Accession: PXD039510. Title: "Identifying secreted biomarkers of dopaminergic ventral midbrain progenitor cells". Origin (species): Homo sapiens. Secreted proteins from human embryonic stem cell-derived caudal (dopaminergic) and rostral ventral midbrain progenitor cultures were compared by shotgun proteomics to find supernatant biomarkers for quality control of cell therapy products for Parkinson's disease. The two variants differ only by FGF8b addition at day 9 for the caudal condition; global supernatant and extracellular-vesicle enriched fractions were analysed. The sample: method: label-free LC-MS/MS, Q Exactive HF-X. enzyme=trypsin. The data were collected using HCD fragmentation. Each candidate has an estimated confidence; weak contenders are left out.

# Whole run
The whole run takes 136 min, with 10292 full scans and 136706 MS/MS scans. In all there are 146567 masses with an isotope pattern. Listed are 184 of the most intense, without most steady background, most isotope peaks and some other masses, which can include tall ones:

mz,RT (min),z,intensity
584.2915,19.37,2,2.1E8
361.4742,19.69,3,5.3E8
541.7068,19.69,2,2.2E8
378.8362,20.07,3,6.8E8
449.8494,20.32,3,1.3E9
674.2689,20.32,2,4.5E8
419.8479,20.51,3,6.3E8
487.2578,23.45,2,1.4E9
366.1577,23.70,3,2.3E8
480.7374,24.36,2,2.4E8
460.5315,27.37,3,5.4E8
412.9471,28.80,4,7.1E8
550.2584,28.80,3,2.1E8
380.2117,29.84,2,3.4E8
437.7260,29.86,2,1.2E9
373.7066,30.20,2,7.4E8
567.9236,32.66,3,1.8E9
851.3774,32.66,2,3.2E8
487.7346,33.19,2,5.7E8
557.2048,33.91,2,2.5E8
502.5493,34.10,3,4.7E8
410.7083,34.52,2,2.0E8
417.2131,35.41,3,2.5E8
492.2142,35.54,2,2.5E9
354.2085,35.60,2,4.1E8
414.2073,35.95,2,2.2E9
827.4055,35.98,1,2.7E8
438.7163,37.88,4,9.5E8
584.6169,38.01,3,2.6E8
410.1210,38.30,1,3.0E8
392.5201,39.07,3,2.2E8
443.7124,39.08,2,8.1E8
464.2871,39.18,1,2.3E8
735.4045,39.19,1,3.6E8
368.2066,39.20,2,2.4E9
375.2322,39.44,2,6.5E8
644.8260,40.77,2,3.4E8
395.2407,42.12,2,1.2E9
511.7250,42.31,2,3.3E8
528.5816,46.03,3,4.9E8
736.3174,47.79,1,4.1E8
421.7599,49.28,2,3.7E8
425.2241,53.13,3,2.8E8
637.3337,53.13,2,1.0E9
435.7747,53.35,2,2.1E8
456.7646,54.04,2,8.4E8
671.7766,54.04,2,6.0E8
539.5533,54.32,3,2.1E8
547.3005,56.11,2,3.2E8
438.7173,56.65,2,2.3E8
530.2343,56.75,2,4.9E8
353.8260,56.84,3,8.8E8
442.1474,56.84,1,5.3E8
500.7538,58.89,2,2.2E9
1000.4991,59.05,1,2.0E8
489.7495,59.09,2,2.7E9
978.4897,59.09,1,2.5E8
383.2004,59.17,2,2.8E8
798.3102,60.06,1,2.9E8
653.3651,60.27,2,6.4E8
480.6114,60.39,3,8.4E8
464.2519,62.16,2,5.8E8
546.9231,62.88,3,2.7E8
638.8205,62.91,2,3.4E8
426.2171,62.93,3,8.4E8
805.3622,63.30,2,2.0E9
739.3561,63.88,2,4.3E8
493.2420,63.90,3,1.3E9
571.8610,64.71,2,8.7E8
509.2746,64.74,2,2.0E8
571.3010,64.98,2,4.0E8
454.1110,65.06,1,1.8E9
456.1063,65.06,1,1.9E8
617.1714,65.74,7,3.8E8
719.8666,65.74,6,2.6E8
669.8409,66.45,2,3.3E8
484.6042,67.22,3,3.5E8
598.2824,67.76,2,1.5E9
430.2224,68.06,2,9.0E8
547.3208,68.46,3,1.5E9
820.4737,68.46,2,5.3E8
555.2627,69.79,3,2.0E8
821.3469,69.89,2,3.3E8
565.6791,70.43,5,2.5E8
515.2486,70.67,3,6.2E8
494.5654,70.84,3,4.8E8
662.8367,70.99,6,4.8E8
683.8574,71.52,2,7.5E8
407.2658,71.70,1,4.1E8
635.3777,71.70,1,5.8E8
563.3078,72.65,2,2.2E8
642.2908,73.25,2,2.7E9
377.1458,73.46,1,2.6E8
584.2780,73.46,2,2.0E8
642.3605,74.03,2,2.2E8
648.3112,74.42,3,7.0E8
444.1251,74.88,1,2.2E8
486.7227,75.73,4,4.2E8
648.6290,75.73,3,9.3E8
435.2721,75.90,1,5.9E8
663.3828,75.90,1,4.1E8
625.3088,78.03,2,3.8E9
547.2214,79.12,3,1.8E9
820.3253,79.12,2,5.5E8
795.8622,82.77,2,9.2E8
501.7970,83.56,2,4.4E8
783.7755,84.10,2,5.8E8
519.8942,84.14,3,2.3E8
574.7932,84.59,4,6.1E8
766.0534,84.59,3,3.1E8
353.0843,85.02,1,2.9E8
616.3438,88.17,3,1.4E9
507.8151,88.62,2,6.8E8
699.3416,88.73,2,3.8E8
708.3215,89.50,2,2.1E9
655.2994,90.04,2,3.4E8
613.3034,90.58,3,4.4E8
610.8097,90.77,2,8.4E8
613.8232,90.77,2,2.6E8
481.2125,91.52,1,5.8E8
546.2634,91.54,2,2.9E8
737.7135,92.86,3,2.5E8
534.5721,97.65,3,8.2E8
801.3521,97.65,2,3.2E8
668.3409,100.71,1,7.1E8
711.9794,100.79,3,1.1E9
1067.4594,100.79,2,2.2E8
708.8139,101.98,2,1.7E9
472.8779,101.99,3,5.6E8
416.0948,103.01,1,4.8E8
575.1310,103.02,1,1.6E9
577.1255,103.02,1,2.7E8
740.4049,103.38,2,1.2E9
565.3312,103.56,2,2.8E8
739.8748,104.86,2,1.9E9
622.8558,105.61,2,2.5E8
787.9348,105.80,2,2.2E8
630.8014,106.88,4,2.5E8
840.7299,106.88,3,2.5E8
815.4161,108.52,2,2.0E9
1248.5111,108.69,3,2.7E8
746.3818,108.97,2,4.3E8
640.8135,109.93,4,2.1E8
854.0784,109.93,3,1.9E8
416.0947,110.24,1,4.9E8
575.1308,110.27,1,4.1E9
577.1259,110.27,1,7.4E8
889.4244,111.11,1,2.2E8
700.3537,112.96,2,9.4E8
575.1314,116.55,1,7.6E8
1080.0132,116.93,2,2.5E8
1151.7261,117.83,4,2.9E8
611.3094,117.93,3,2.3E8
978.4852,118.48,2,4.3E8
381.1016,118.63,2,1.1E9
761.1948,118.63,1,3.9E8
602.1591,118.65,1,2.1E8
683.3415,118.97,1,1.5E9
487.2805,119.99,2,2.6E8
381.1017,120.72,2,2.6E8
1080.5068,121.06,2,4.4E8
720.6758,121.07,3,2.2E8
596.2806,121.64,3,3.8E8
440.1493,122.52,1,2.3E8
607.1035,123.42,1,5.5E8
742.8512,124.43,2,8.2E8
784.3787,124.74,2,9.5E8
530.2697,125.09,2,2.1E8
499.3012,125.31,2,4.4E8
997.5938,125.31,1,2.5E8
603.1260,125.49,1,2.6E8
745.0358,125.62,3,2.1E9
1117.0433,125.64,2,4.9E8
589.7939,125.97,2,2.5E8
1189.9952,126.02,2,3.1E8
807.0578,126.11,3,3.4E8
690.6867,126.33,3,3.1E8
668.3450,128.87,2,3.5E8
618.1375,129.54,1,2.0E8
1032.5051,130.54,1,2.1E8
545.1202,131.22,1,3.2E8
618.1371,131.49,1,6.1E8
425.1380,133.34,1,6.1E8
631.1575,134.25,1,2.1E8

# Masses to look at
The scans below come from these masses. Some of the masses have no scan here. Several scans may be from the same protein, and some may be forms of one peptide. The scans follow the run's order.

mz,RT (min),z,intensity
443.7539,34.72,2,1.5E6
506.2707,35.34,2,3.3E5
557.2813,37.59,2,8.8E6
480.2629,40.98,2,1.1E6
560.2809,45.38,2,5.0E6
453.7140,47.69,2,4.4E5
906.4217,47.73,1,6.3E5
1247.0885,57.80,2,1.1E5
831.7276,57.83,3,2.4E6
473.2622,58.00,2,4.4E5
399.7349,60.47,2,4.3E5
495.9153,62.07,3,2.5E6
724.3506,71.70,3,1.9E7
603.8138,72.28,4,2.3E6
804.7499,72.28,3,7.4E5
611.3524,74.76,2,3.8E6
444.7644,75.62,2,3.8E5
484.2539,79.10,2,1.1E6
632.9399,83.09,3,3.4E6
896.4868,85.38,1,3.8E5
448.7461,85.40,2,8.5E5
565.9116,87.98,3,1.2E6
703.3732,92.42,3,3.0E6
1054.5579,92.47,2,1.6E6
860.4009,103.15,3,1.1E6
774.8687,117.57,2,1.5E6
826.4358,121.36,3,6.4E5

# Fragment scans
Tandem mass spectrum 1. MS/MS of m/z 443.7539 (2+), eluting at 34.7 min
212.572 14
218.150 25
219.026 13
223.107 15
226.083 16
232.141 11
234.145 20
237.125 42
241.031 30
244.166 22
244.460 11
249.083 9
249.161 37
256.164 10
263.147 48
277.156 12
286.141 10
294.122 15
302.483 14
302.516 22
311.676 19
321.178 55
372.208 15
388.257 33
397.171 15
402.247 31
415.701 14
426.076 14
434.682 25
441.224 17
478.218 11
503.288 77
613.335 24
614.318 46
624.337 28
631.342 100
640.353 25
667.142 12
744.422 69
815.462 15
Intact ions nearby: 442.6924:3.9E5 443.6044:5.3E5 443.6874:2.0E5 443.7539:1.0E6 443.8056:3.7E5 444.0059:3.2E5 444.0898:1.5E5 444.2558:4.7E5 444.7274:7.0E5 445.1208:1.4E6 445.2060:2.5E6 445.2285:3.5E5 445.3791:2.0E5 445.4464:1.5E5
Identified fragments:
218.15: y2+
256.16: b3+
286.14: DGL internal
388.26: y4+
503.29: y5+
613.34: y6-H2O+
614.32: y6-NH3+
631.34: y6+
744.42: y7+
815.46: y8+
Candidate sequences:
1. AAIQDGLAK	very strong
From: Secretogranin-3 (SCG3, Q8WXD2)

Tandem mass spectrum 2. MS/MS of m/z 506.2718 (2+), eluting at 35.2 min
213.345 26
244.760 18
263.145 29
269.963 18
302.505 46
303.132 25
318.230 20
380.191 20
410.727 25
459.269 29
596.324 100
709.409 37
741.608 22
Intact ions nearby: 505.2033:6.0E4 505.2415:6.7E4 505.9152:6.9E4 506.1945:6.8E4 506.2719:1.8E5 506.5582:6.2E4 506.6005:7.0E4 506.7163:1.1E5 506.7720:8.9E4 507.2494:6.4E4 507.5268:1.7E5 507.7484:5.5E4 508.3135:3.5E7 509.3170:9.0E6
Identified fragments:
303.13: b3+
410.73: y7-NH3++
459.27: y4+
596.32: y5+
709.41: y6+
Candidate sequences:
1. SSQIHNLGR	moderate
From: Lysyl oxidase homolog 3 (LOXL3, P58215), if the peptide is right

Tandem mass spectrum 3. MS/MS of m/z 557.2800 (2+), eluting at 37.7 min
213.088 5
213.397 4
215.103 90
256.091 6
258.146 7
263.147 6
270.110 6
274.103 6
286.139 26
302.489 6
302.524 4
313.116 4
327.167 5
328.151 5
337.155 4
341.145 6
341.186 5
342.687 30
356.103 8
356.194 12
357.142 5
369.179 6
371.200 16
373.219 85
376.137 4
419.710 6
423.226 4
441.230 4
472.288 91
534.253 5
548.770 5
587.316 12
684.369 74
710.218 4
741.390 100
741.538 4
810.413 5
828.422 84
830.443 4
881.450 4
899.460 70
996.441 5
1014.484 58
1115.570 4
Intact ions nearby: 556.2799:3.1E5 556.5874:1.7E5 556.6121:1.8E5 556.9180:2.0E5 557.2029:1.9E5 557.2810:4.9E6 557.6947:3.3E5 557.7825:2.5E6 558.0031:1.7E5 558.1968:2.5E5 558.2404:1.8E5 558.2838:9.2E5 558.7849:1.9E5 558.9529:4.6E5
Identified fragments:
213.09: PD internal
215.10: b2+
256.09: DAS-H2O internal
258.15: a3+
270.11: GPD internal
274.10: DAS internal
286.14: b3+
342.69: y6++
356.19: y3-NH3+
357.14: SGPD internal
369.18: GPDV internal
371.20: y7++
373.22: y3+
441.23: y9-H2O++
472.29: y4+
548.77: parent-NH3++
587.32: y5+
684.37: y6+
741.39: y7+
810.41: y8-H2O+
828.42: y8+
881.45: y9-H2O+
899.46: y9+
1014.48: y10+
Candidate sequences:
1. VDASGPDVPTR	very strong
From: Glypican-2 (GPC2, Q8N158)

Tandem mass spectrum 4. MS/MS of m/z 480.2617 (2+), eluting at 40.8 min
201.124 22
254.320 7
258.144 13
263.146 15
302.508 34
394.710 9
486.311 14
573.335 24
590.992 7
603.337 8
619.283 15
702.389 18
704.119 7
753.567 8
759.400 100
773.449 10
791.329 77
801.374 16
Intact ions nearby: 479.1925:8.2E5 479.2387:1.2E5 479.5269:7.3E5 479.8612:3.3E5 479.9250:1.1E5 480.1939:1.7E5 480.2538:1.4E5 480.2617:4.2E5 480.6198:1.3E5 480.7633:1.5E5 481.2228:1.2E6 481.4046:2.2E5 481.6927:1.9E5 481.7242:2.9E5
Identified fragments:
201.12: b2+
258.14: b3+
486.31: y4+
573.34: y5+
702.39: y6+
759.40: y7+
Candidate sequences:
1. SLGESPTLR	very strong
From: Semaphorin-6A (SEMA6A, Q9H2E6)

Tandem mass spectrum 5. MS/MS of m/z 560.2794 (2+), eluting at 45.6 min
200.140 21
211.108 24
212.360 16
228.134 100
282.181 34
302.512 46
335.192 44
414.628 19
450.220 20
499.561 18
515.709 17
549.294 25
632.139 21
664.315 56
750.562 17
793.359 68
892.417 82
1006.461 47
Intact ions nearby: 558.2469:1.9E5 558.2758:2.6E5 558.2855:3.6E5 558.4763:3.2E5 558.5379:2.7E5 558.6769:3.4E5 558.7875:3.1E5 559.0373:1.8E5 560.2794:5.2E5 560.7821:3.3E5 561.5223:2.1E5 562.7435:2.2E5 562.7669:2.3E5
Identified fragments:
200.14: a2+
211.11: b2-NH3+
228.13: b2+
335.19: y3+
450.22: y4+
549.29: y5+
664.32: y6+
793.36: y7+
892.42: y8+
1006.46: y9+
Candidate sequences:
1. LNVEDVDSTK	very strong
From: Secretogranin-3 (SCG3, Q8WXD2)

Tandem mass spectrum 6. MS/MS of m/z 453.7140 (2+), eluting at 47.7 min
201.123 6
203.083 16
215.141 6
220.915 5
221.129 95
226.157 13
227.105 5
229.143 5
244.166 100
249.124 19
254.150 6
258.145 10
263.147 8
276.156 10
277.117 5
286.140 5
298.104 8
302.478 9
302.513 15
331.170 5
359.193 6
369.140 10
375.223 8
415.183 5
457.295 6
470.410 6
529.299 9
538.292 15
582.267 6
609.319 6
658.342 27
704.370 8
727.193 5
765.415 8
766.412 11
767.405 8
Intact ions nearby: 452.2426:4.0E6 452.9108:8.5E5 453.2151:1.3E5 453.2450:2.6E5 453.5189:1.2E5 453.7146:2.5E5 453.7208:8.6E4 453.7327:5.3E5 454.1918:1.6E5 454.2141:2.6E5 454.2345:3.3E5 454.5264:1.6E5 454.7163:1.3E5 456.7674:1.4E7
Identified fragments:
258.15: y2-H2O+
276.16: y2+
298.10: b3+
369.14: b4+
375.22: y3+
538.29: y4+
609.32: y5+
Candidate sequences:
1. (pyro)-QADAYVEK	strong
From: Secretogranin-3 (SCG3, Q8WXD2)

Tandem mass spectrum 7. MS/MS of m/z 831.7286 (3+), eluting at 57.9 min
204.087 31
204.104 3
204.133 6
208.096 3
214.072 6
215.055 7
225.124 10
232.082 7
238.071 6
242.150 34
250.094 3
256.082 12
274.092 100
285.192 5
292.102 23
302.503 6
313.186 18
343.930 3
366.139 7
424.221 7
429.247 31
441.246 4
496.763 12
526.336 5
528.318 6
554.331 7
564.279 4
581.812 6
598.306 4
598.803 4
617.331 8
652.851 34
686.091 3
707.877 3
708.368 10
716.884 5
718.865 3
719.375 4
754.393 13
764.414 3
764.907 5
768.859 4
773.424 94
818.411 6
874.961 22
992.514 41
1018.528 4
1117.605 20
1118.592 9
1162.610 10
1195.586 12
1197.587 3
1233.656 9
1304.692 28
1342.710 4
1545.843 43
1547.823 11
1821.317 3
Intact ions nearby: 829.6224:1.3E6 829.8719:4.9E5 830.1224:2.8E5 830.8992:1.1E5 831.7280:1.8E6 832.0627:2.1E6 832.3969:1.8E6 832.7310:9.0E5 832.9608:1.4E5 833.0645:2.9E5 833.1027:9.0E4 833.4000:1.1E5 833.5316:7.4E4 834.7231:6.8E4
Identified fragments:
204.09: HexNAc oxonium
204.13: y2+
225.12: b2-NH3+
242.15: b2+
274.09: NeuAc-H2O oxonium
285.19: a3+
292.10: NeuAc oxonium
313.19: b3+
366.14: HexHexNAc oxonium
424.22: b5-NH3+
429.25: y4+
441.25: b5+
496.76: y9++
526.34: a6+
528.32: y5+
554.33: b6+
564.28: PHTEV internal
581.81: y11++
617.33: y12++
652.85: y13++
707.88: y14-H2O++
708.37: y14-NH3++
716.88: y14++
773.42: Y0++
874.96: Y1++
992.51: y9+
1018.53: b10+
1117.61: b11+
1162.61: y11+
1233.66: y12+
1304.69: y13+
1342.71: b13+
1545.84: Y0+
Candidate sequences:
1. LQAAGLPHT(O-HexNAc1Hex1NeuAc2)EVPQGK	strong
From: Golgi membrane protein 1 (GOLM1, Q8NBJ4)

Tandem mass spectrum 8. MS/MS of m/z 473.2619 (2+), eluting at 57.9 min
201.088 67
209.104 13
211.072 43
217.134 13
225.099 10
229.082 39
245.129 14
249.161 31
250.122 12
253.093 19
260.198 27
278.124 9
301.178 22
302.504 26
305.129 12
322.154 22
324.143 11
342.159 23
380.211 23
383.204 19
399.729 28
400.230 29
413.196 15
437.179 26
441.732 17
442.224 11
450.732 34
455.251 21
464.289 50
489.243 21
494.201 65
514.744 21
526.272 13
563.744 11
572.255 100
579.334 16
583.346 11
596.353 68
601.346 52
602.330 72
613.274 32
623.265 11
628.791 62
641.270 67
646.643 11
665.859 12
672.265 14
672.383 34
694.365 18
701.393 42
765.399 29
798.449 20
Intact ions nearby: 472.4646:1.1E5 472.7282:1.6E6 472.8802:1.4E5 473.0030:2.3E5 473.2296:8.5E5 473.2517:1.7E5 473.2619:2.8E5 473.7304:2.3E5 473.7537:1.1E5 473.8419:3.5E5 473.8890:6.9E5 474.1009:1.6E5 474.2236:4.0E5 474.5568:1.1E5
Identified fragments:
217.13: a2+
245.13: b2+
399.73: y7++
400.23: y7++ isotope
489.24: y4+
602.33: y5+
701.39: y6+
798.45: y7+
Candidate sequences:
1. FPVLEGQR	strong
From: Sulfhydryl oxidase 1 (QSOX1, O00391)

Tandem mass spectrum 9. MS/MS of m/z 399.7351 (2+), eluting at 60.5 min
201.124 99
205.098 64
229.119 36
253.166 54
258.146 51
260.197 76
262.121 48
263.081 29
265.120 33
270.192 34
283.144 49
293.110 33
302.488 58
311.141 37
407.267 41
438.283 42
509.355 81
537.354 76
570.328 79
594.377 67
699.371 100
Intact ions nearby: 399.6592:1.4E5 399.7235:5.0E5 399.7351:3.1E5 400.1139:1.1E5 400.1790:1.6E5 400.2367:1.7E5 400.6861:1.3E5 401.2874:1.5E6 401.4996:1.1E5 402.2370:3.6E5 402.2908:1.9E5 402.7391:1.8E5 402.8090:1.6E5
Identified fragments:
205.10: y1+
253.17: b2-NH3+
262.12: y2+
270.19: b2+
438.28: b4+
509.36: a5+
537.35: b5+
594.38: b6+
Candidate sequences:
1. IRPAVGW	strong
From: Lysyl oxidase homolog 3 (LOXL3, P58215)

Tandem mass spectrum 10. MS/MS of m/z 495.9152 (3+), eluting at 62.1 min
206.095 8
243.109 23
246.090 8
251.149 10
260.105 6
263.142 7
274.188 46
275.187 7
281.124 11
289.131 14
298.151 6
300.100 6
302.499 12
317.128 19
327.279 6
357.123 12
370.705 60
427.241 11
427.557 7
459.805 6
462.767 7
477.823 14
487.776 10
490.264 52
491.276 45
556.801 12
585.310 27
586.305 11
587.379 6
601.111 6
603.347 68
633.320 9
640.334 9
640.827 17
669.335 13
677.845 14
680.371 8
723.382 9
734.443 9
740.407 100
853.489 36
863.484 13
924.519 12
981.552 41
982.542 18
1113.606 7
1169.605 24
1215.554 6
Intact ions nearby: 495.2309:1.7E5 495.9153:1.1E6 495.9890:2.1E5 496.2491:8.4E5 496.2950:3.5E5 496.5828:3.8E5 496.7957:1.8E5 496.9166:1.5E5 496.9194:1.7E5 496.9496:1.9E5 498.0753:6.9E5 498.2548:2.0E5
Identified fragments:
243.11: GQG internal
246.09: GMG internal
251.15: IH internal
260.11: MGA internal
274.19: y2+
289.13: a3+
300.10: b3-NH3+
317.13: b3+
357.12: b4-NH3+
370.71: y6++
427.24: y7++
462.77: y8++
490.26: y4+
491.28: y9++
556.80: y10++
585.31: y11++
603.35: y5+
640.33: y12-H2O++
640.83: y12-NH3++
669.34: y13-NH3++
677.85: y13++
723.38: y6-NH3+
740.41: y6+
853.49: y7+
924.52: y8+
981.55: y9+
1169.61: y11+
Candidate sequences:
1. MGQGMGAIHLSEVR	very strong
From: Lysyl oxidase homolog 3 (LOXL3, P58215)

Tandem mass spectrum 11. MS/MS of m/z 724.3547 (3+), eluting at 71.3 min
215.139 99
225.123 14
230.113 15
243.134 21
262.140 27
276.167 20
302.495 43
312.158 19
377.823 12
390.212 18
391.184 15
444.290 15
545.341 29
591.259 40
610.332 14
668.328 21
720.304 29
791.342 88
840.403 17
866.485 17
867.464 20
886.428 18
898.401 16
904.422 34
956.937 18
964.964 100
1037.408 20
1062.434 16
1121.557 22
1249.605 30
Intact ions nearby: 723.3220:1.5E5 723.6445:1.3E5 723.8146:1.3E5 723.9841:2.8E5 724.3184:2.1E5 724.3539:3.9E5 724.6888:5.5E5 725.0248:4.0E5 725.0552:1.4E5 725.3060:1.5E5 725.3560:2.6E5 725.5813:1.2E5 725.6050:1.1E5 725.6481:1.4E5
Identified fragments:
215.14: a2+
225.12: b2-H2O+
243.13: b2+
262.14: y2+
312.16: b3-H2O+
391.18: y3+
591.26: y5+
720.30: y6+
791.34: y7+
904.42: y8+
964.96: y17++
1121.56: b10-H2O+
1249.61: b11-H2O+
Candidate sequences:
1. ELSAERPLNEQIAEAEEDK	strong
From: Secretogranin-3 (SCG3, Q8WXD2)

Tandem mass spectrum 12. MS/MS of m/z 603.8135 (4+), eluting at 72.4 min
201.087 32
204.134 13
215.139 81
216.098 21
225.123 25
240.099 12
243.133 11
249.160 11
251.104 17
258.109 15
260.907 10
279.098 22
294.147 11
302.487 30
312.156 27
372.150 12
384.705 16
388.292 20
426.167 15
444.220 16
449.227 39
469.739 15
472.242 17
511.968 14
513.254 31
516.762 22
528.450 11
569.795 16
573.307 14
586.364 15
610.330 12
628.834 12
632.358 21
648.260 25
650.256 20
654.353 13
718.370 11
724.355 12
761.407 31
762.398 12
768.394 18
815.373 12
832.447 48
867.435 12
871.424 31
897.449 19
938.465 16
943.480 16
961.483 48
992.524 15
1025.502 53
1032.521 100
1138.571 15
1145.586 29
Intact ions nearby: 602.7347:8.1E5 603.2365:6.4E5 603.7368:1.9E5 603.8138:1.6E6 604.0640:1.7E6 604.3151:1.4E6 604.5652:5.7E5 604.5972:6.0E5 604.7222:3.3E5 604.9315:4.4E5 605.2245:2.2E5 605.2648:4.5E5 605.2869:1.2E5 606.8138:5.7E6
Against scan 11, the neutral mass is about 241.18 Da heavier. Shared peaks include scan 11's b2+. Moved by the same mass: scan 11's y3+ to 632.36 (y5+ here), y5+ to 832.45 (y7+ here), y6+ to 961.48 (y8+ here), y7+ to 1032.52 (y9+ here), y8+ to 1145.59 (y10+ here).
Identified fragments:
201.09: AE internal
215.14: a2+
225.12: b2-H2O+
240.10: EQ-H2O internal
243.13: b2+
258.11: EQ internal
312.16: b3-H2O+
372.15: NEQ internal
388.29: y3+
444.22: SAER internal
472.24: y8-H2O++
516.76: y9++
573.31: y10++
628.83: y11-NH3++
632.36: y5+
761.41: y6+
832.45: y7+
943.48: y8-H2O+
961.48: y8+
992.52: b9-H2O+
1032.52: y9+
1145.59: y10+
Candidate sequences:
1. ELSAERPLNEQIAEAEEDKIK	strong
From: Secretogranin-3 (SCG3, Q8WXD2)

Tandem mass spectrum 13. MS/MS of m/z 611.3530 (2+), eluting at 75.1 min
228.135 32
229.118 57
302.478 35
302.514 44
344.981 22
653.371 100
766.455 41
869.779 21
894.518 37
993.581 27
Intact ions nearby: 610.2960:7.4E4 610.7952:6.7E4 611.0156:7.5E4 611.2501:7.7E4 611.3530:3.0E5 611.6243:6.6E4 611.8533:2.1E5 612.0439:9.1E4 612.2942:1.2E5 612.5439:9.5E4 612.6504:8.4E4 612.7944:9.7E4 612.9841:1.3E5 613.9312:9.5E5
Identified fragments:
228.14: VQ internal
229.12: b2+
653.37: y7+
766.46: y8+
894.52: y9+
993.58: y10+
Candidate sequences:
1. VEVQIGGPGPLR	strong
From: Lysyl oxidase homolog 3 (LOXL3, P58215)

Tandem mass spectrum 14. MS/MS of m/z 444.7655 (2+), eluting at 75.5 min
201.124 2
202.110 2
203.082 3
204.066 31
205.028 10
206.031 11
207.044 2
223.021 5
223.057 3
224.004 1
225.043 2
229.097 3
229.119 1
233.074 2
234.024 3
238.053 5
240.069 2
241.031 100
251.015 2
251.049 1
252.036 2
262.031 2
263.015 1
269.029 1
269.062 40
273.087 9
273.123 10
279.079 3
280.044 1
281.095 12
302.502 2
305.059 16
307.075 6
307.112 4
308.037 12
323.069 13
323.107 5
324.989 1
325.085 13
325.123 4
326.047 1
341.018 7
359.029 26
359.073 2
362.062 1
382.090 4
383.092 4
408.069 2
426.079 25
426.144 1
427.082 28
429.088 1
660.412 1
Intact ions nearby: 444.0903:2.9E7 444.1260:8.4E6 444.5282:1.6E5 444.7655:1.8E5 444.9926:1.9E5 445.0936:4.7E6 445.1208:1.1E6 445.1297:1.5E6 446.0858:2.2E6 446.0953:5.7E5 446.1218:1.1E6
Identified fragments:
201.12: a2+
229.12: b2+
660.41: y6+
Candidate sequences:
1. VEVLLGMK	weak
From: Thrombospondin type-1 domain-containing protein 7A (THSD7A, Q9UPZ6), if the peptide is right

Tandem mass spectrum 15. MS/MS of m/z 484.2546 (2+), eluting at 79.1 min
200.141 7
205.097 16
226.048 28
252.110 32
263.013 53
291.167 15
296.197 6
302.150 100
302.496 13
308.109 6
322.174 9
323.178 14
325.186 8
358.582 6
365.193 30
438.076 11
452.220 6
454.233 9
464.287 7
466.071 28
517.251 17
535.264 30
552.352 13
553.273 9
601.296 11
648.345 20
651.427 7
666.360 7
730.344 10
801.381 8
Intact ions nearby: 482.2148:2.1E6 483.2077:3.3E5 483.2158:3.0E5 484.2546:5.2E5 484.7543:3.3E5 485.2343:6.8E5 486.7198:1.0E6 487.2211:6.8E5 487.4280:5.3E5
Identified fragments:
205.10: y1+
252.11: b2+
302.15: y2+
365.19: b3+
535.26: b5-H2O+
553.27: b5+
648.35: b6-H2O+
666.36: b6+
Candidate sequences:
1. NHLSTIPW	very strong
From: Leucine-rich repeat transmembrane protein FLRT3 (FLRT3, Q9NZU0)

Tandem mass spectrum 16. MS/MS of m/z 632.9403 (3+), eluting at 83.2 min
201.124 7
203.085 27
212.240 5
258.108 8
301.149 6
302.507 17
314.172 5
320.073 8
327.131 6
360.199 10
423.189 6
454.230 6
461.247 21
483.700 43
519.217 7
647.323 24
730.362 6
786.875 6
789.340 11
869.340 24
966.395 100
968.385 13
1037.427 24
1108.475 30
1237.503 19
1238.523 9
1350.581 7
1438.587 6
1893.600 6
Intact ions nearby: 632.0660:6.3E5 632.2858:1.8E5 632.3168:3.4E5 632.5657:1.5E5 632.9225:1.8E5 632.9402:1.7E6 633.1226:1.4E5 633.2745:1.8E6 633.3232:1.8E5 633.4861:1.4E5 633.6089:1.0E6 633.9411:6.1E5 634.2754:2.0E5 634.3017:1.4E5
Identified fragments:
201.12: SL internal
203.09: b2+
258.11: AAD internal
314.17: LEA internal
320.07: PC(cys) internal
360.20: y4+
461.25: y5+
483.70: y8++
519.22: y9++
647.32: y6+
789.34: b8+
869.34: y7+
966.40: y8+
1037.43: y9+
1108.48: y10+
1237.50: y11+
1350.58: y12+
Candidate sequences:
1. MAADASLEAAPC(cys)WTGAGR	strong
From: Glypican-2 (GPC2, Q8N158)

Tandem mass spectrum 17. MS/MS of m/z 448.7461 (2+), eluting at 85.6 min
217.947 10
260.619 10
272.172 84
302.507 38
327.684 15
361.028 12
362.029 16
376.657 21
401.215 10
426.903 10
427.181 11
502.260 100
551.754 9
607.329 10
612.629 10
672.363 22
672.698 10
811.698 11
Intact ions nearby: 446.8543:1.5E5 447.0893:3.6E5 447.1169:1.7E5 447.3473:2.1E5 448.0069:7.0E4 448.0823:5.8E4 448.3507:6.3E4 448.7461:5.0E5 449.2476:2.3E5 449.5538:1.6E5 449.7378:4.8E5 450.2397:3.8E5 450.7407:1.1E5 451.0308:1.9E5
Identified fragments:
272.17: y2+
327.68: y6-H2O++
401.22: y3+
502.26: y4+
672.36: y6+
Candidate sequences:
1. (pyro)-QLGLTEPR	very strong
From: Ephrin type-B receptor 2 (EPHB2, P29323)

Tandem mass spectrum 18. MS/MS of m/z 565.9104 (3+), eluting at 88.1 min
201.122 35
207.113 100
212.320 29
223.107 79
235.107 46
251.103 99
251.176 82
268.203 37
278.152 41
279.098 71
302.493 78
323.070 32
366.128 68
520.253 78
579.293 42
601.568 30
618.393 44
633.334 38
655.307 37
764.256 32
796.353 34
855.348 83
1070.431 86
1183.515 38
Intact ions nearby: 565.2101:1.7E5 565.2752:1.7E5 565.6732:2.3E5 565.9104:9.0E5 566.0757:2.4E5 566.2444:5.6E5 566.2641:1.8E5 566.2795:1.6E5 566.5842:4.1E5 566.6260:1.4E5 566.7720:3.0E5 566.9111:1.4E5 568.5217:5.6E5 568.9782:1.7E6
Identified fragments:
207.11: a2+
235.11: b2+
278.15: y2+
366.13: SYD internal
520.25: y4+
633.33: y5+
855.35: y6+
1070.43: y8+
1183.52: y9+
Candidate sequences:
1. FSYDLSQC(cys)INQMK	strong
From: Golgi membrane protein 1 (GOLM1, Q8NBJ4)

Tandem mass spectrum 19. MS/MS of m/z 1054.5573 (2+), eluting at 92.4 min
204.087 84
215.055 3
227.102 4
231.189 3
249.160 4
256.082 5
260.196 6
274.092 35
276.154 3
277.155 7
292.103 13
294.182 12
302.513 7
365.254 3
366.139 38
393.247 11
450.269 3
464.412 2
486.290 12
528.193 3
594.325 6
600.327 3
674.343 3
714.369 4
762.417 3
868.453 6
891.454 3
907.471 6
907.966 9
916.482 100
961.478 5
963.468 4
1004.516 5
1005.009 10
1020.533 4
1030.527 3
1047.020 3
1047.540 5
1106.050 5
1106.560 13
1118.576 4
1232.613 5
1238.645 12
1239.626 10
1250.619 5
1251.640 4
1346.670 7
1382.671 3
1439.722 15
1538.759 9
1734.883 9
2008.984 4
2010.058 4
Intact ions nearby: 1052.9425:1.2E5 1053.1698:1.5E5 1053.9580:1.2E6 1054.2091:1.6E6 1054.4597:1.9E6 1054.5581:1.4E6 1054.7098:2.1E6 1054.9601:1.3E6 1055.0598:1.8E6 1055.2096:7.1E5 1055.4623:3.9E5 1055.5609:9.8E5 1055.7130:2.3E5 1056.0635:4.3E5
Identified fragments:
249.16: a2+
260.20: y2+
277.16: b2+
294.18: PPV internal
393.25: PPVV internal
450.27: PPVVG internal
486.29: y4+
600.33: y5+
714.37: y6+
907.47: y18-H2O++
907.97: y18-NH3++
916.48: y18++
1020.53: b11-H2O+
1238.65: y11+
1382.67: y13+
1439.72: y14+
1538.76: y15+
1734.88: y17+
Candidate sequences:
1. YLPPVVGGSPAEQVNNPELK	very strong
From: Glypican-2 (GPC2, Q8N158)

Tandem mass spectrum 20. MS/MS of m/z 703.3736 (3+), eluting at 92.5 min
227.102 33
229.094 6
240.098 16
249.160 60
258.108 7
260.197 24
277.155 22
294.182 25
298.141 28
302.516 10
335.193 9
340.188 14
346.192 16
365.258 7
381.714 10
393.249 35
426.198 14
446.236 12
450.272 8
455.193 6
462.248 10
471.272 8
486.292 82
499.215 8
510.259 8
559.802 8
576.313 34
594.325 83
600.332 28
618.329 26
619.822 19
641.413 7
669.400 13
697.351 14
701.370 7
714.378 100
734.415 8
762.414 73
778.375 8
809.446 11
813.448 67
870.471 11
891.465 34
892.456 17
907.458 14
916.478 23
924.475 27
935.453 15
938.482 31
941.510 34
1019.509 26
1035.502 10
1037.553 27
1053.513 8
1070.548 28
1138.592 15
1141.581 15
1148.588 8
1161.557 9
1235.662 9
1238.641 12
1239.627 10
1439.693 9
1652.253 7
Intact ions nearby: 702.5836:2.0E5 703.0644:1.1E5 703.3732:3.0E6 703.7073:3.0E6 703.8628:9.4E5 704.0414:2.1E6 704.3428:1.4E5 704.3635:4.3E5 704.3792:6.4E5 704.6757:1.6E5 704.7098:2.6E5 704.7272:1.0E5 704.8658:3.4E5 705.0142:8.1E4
The same neutral mass as scan 19, in a different charge state and at about the same time. Shared peaks include scan 19's b2+, y2+, y4+, y5+, y6+, y11+, y14+ and y18++.
Identified fragments:
227.10: PE internal
229.09: NN internal
240.10: EQ-H2O internal
249.16: a2+
258.11: EQ internal
260.20: y2+
277.16: b2+
294.18: PPV internal
298.14: PAE internal
340.19: PEL internal
393.25: PPVV internal
426.20: PAEQ internal
450.27: PPVVG internal
462.25: y8-H2O++
486.29: y4+
600.33: y5+
619.82: y11++
669.40: b6+
697.35: y6-NH3+
714.38: y6+
813.45: y7+
870.47: b9+
916.48: y18++
924.48: y8-NH3+
941.51: y8+
1053.51: y9-NH3+
1070.55: y9+
1141.58: y10+
1238.64: y11+
1439.69: y14+
Candidate sequences:
1. YLPPVVGGSPAEQVNNPELK	very strong
From: Glypican-2 (GPC2, Q8N158)
Another precursor seems to contribute: GNPTVEVDLFTSK (2+, m/z 703.86): y3+ 335.19, y7+ 809.45, y8+ 938.48, y9+ 1037.55, y10+ 1138.59

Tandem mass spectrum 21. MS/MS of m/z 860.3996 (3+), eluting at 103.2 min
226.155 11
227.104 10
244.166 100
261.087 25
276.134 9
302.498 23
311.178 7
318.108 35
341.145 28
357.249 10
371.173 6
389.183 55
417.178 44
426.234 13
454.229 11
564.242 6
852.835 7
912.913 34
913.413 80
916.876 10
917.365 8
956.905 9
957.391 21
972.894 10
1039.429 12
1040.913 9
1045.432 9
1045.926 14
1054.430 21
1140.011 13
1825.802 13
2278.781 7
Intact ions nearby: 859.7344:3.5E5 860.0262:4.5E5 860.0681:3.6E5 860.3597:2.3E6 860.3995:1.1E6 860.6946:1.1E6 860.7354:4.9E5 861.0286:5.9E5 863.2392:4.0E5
Identified fragments: -
Candidate sequences: unknown

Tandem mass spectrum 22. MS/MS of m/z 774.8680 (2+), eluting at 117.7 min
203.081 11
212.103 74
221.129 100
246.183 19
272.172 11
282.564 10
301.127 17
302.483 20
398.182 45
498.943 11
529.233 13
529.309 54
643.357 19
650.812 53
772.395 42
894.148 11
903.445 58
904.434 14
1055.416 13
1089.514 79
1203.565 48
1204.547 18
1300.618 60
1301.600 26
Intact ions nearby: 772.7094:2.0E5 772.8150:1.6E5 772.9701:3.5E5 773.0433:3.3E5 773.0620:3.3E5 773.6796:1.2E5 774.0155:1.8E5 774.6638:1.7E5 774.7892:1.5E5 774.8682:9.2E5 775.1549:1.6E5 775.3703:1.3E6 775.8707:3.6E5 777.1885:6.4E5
Identified fragments:
212.10: PN internal
221.13: a2+
246.18: y2+
301.13: NW internal
398.18: PNW internal
529.31: y4+
643.36: y5+
650.81: y10++
772.40: y6+
903.45: y7+
1089.51: y8+
1203.57: y9+
1300.62: y10+
Candidate sequences:
1. TFPNWMENPWVK	very strong
From: Ephrin type-B receptor 2 (EPHB2, P29323)

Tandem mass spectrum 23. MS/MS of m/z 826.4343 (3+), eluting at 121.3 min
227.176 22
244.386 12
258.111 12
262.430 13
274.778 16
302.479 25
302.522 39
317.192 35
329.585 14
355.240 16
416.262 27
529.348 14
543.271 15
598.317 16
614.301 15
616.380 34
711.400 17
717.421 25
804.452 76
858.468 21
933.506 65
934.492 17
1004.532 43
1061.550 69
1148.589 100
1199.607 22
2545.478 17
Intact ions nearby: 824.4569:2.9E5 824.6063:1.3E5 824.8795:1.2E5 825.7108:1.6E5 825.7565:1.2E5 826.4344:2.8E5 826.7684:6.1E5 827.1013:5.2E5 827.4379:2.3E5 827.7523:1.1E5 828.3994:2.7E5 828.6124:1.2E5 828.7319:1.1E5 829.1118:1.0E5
Identified fragments:
227.18: b2+
317.19: y3+
355.24: b3+
416.26: y4+
529.35: y5+
598.32: b6+
616.38: y6+
711.40: b7+
717.42: y7+
804.45: y8+
858.47: b8+
933.51: y9+
1004.53: y10+
1061.55: y11+
1148.59: y12+
1199.61: b11-NH3+
Candidate sequences:
1. IIQN(deam)GAIFQETLSGAESTSLVAAR	very strong
From: Ephrin type-B receptor 2 (EPHB2, P29323)

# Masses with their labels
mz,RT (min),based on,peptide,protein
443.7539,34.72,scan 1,AAIQDGLAK,SCG3
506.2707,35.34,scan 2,SSQIHNLGR (uncertain),"LOXL3, if the peptide is right"
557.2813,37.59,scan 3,VDASGPDVPTR,GPC2
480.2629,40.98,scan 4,SLGESPTLR,SEMA6A
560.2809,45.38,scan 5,LNVEDVDSTK,SCG3
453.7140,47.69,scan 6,(pyro)-QADAYVEK,SCG3
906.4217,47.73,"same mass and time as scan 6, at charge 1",(pyro)-QADAYVEK,SCG3
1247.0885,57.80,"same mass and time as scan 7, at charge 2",LQAAGLPHT(O-HexNAc1Hex1NeuAc2)EVPQGK,GOLM1
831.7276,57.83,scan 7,LQAAGLPHT(O-HexNAc1Hex1NeuAc2)EVPQGK,GOLM1
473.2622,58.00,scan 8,FPVLEGQR,QSOX1
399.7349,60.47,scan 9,IRPAVGW,LOXL3
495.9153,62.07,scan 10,MGQGMGAIHLSEVR,LOXL3
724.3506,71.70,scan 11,ELSAERPLNEQIAEAEEDK,SCG3
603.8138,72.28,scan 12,ELSAERPLNEQIAEAEEDKIK,SCG3
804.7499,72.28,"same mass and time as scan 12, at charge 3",ELSAERPLNEQIAEAEEDKIK,SCG3
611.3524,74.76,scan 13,VEVQIGGPGPLR,LOXL3
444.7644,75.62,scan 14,VEVLLGMK (uncertain),"THSD7A, if the peptide is right"
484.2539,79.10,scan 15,NHLSTIPW,FLRT3
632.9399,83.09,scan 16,MAADASLEAAPC(cys)WTGAGR,GPC2
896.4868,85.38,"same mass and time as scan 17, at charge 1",(pyro)-QLGLTEPR,EPHB2
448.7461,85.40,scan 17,(pyro)-QLGLTEPR,EPHB2
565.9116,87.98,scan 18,FSYDLSQC(cys)INQMK,GOLM1
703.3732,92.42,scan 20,YLPPVVGGSPAEQVNNPELK,GPC2
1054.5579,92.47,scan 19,YLPPVVGGSPAEQVNNPELK,GPC2
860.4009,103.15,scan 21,unlabelled,-
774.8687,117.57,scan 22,TFPNWMENPWVK,EPHB2
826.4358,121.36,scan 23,IIQN(deam)GAIFQETLSGAESTSLVAAR,EPHB2

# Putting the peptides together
- Scans 1, 5, 6, 11 and 12: 5 peptides of Secretogranin-3 (SCG3, Q8WXD2). These scans cover residues 35-55, 103-112, 234-242 and 443-450 of its 468 residues.
- Scans 3, 16, 19 and 20: 3 peptides of Glypican-2 (GPC2, Q8N158). These scans cover residues 418-435 and 438-468 of its 579 residues.
- Scans 7 and 18: 2 peptides of Golgi membrane protein 1 (GOLM1, Q8NBJ4). These scans cover residues 152-164 and 210-224 of its 401 residues.
- Scans 9, 10 and 13: 3 peptides of Lysyl oxidase homolog 3 (LOXL3, P58215). These scans cover residues 171-177, 362-375 and 430-441 of its 753 residues. Scan 2 may belong here too.
- Scans 17, 22 and 23: 3 peptides of Ephrin type-B receptor 2 (EPHB2, P29323). These scans cover residues 126-137, 200-223 and 385-392 of its 1055 residues.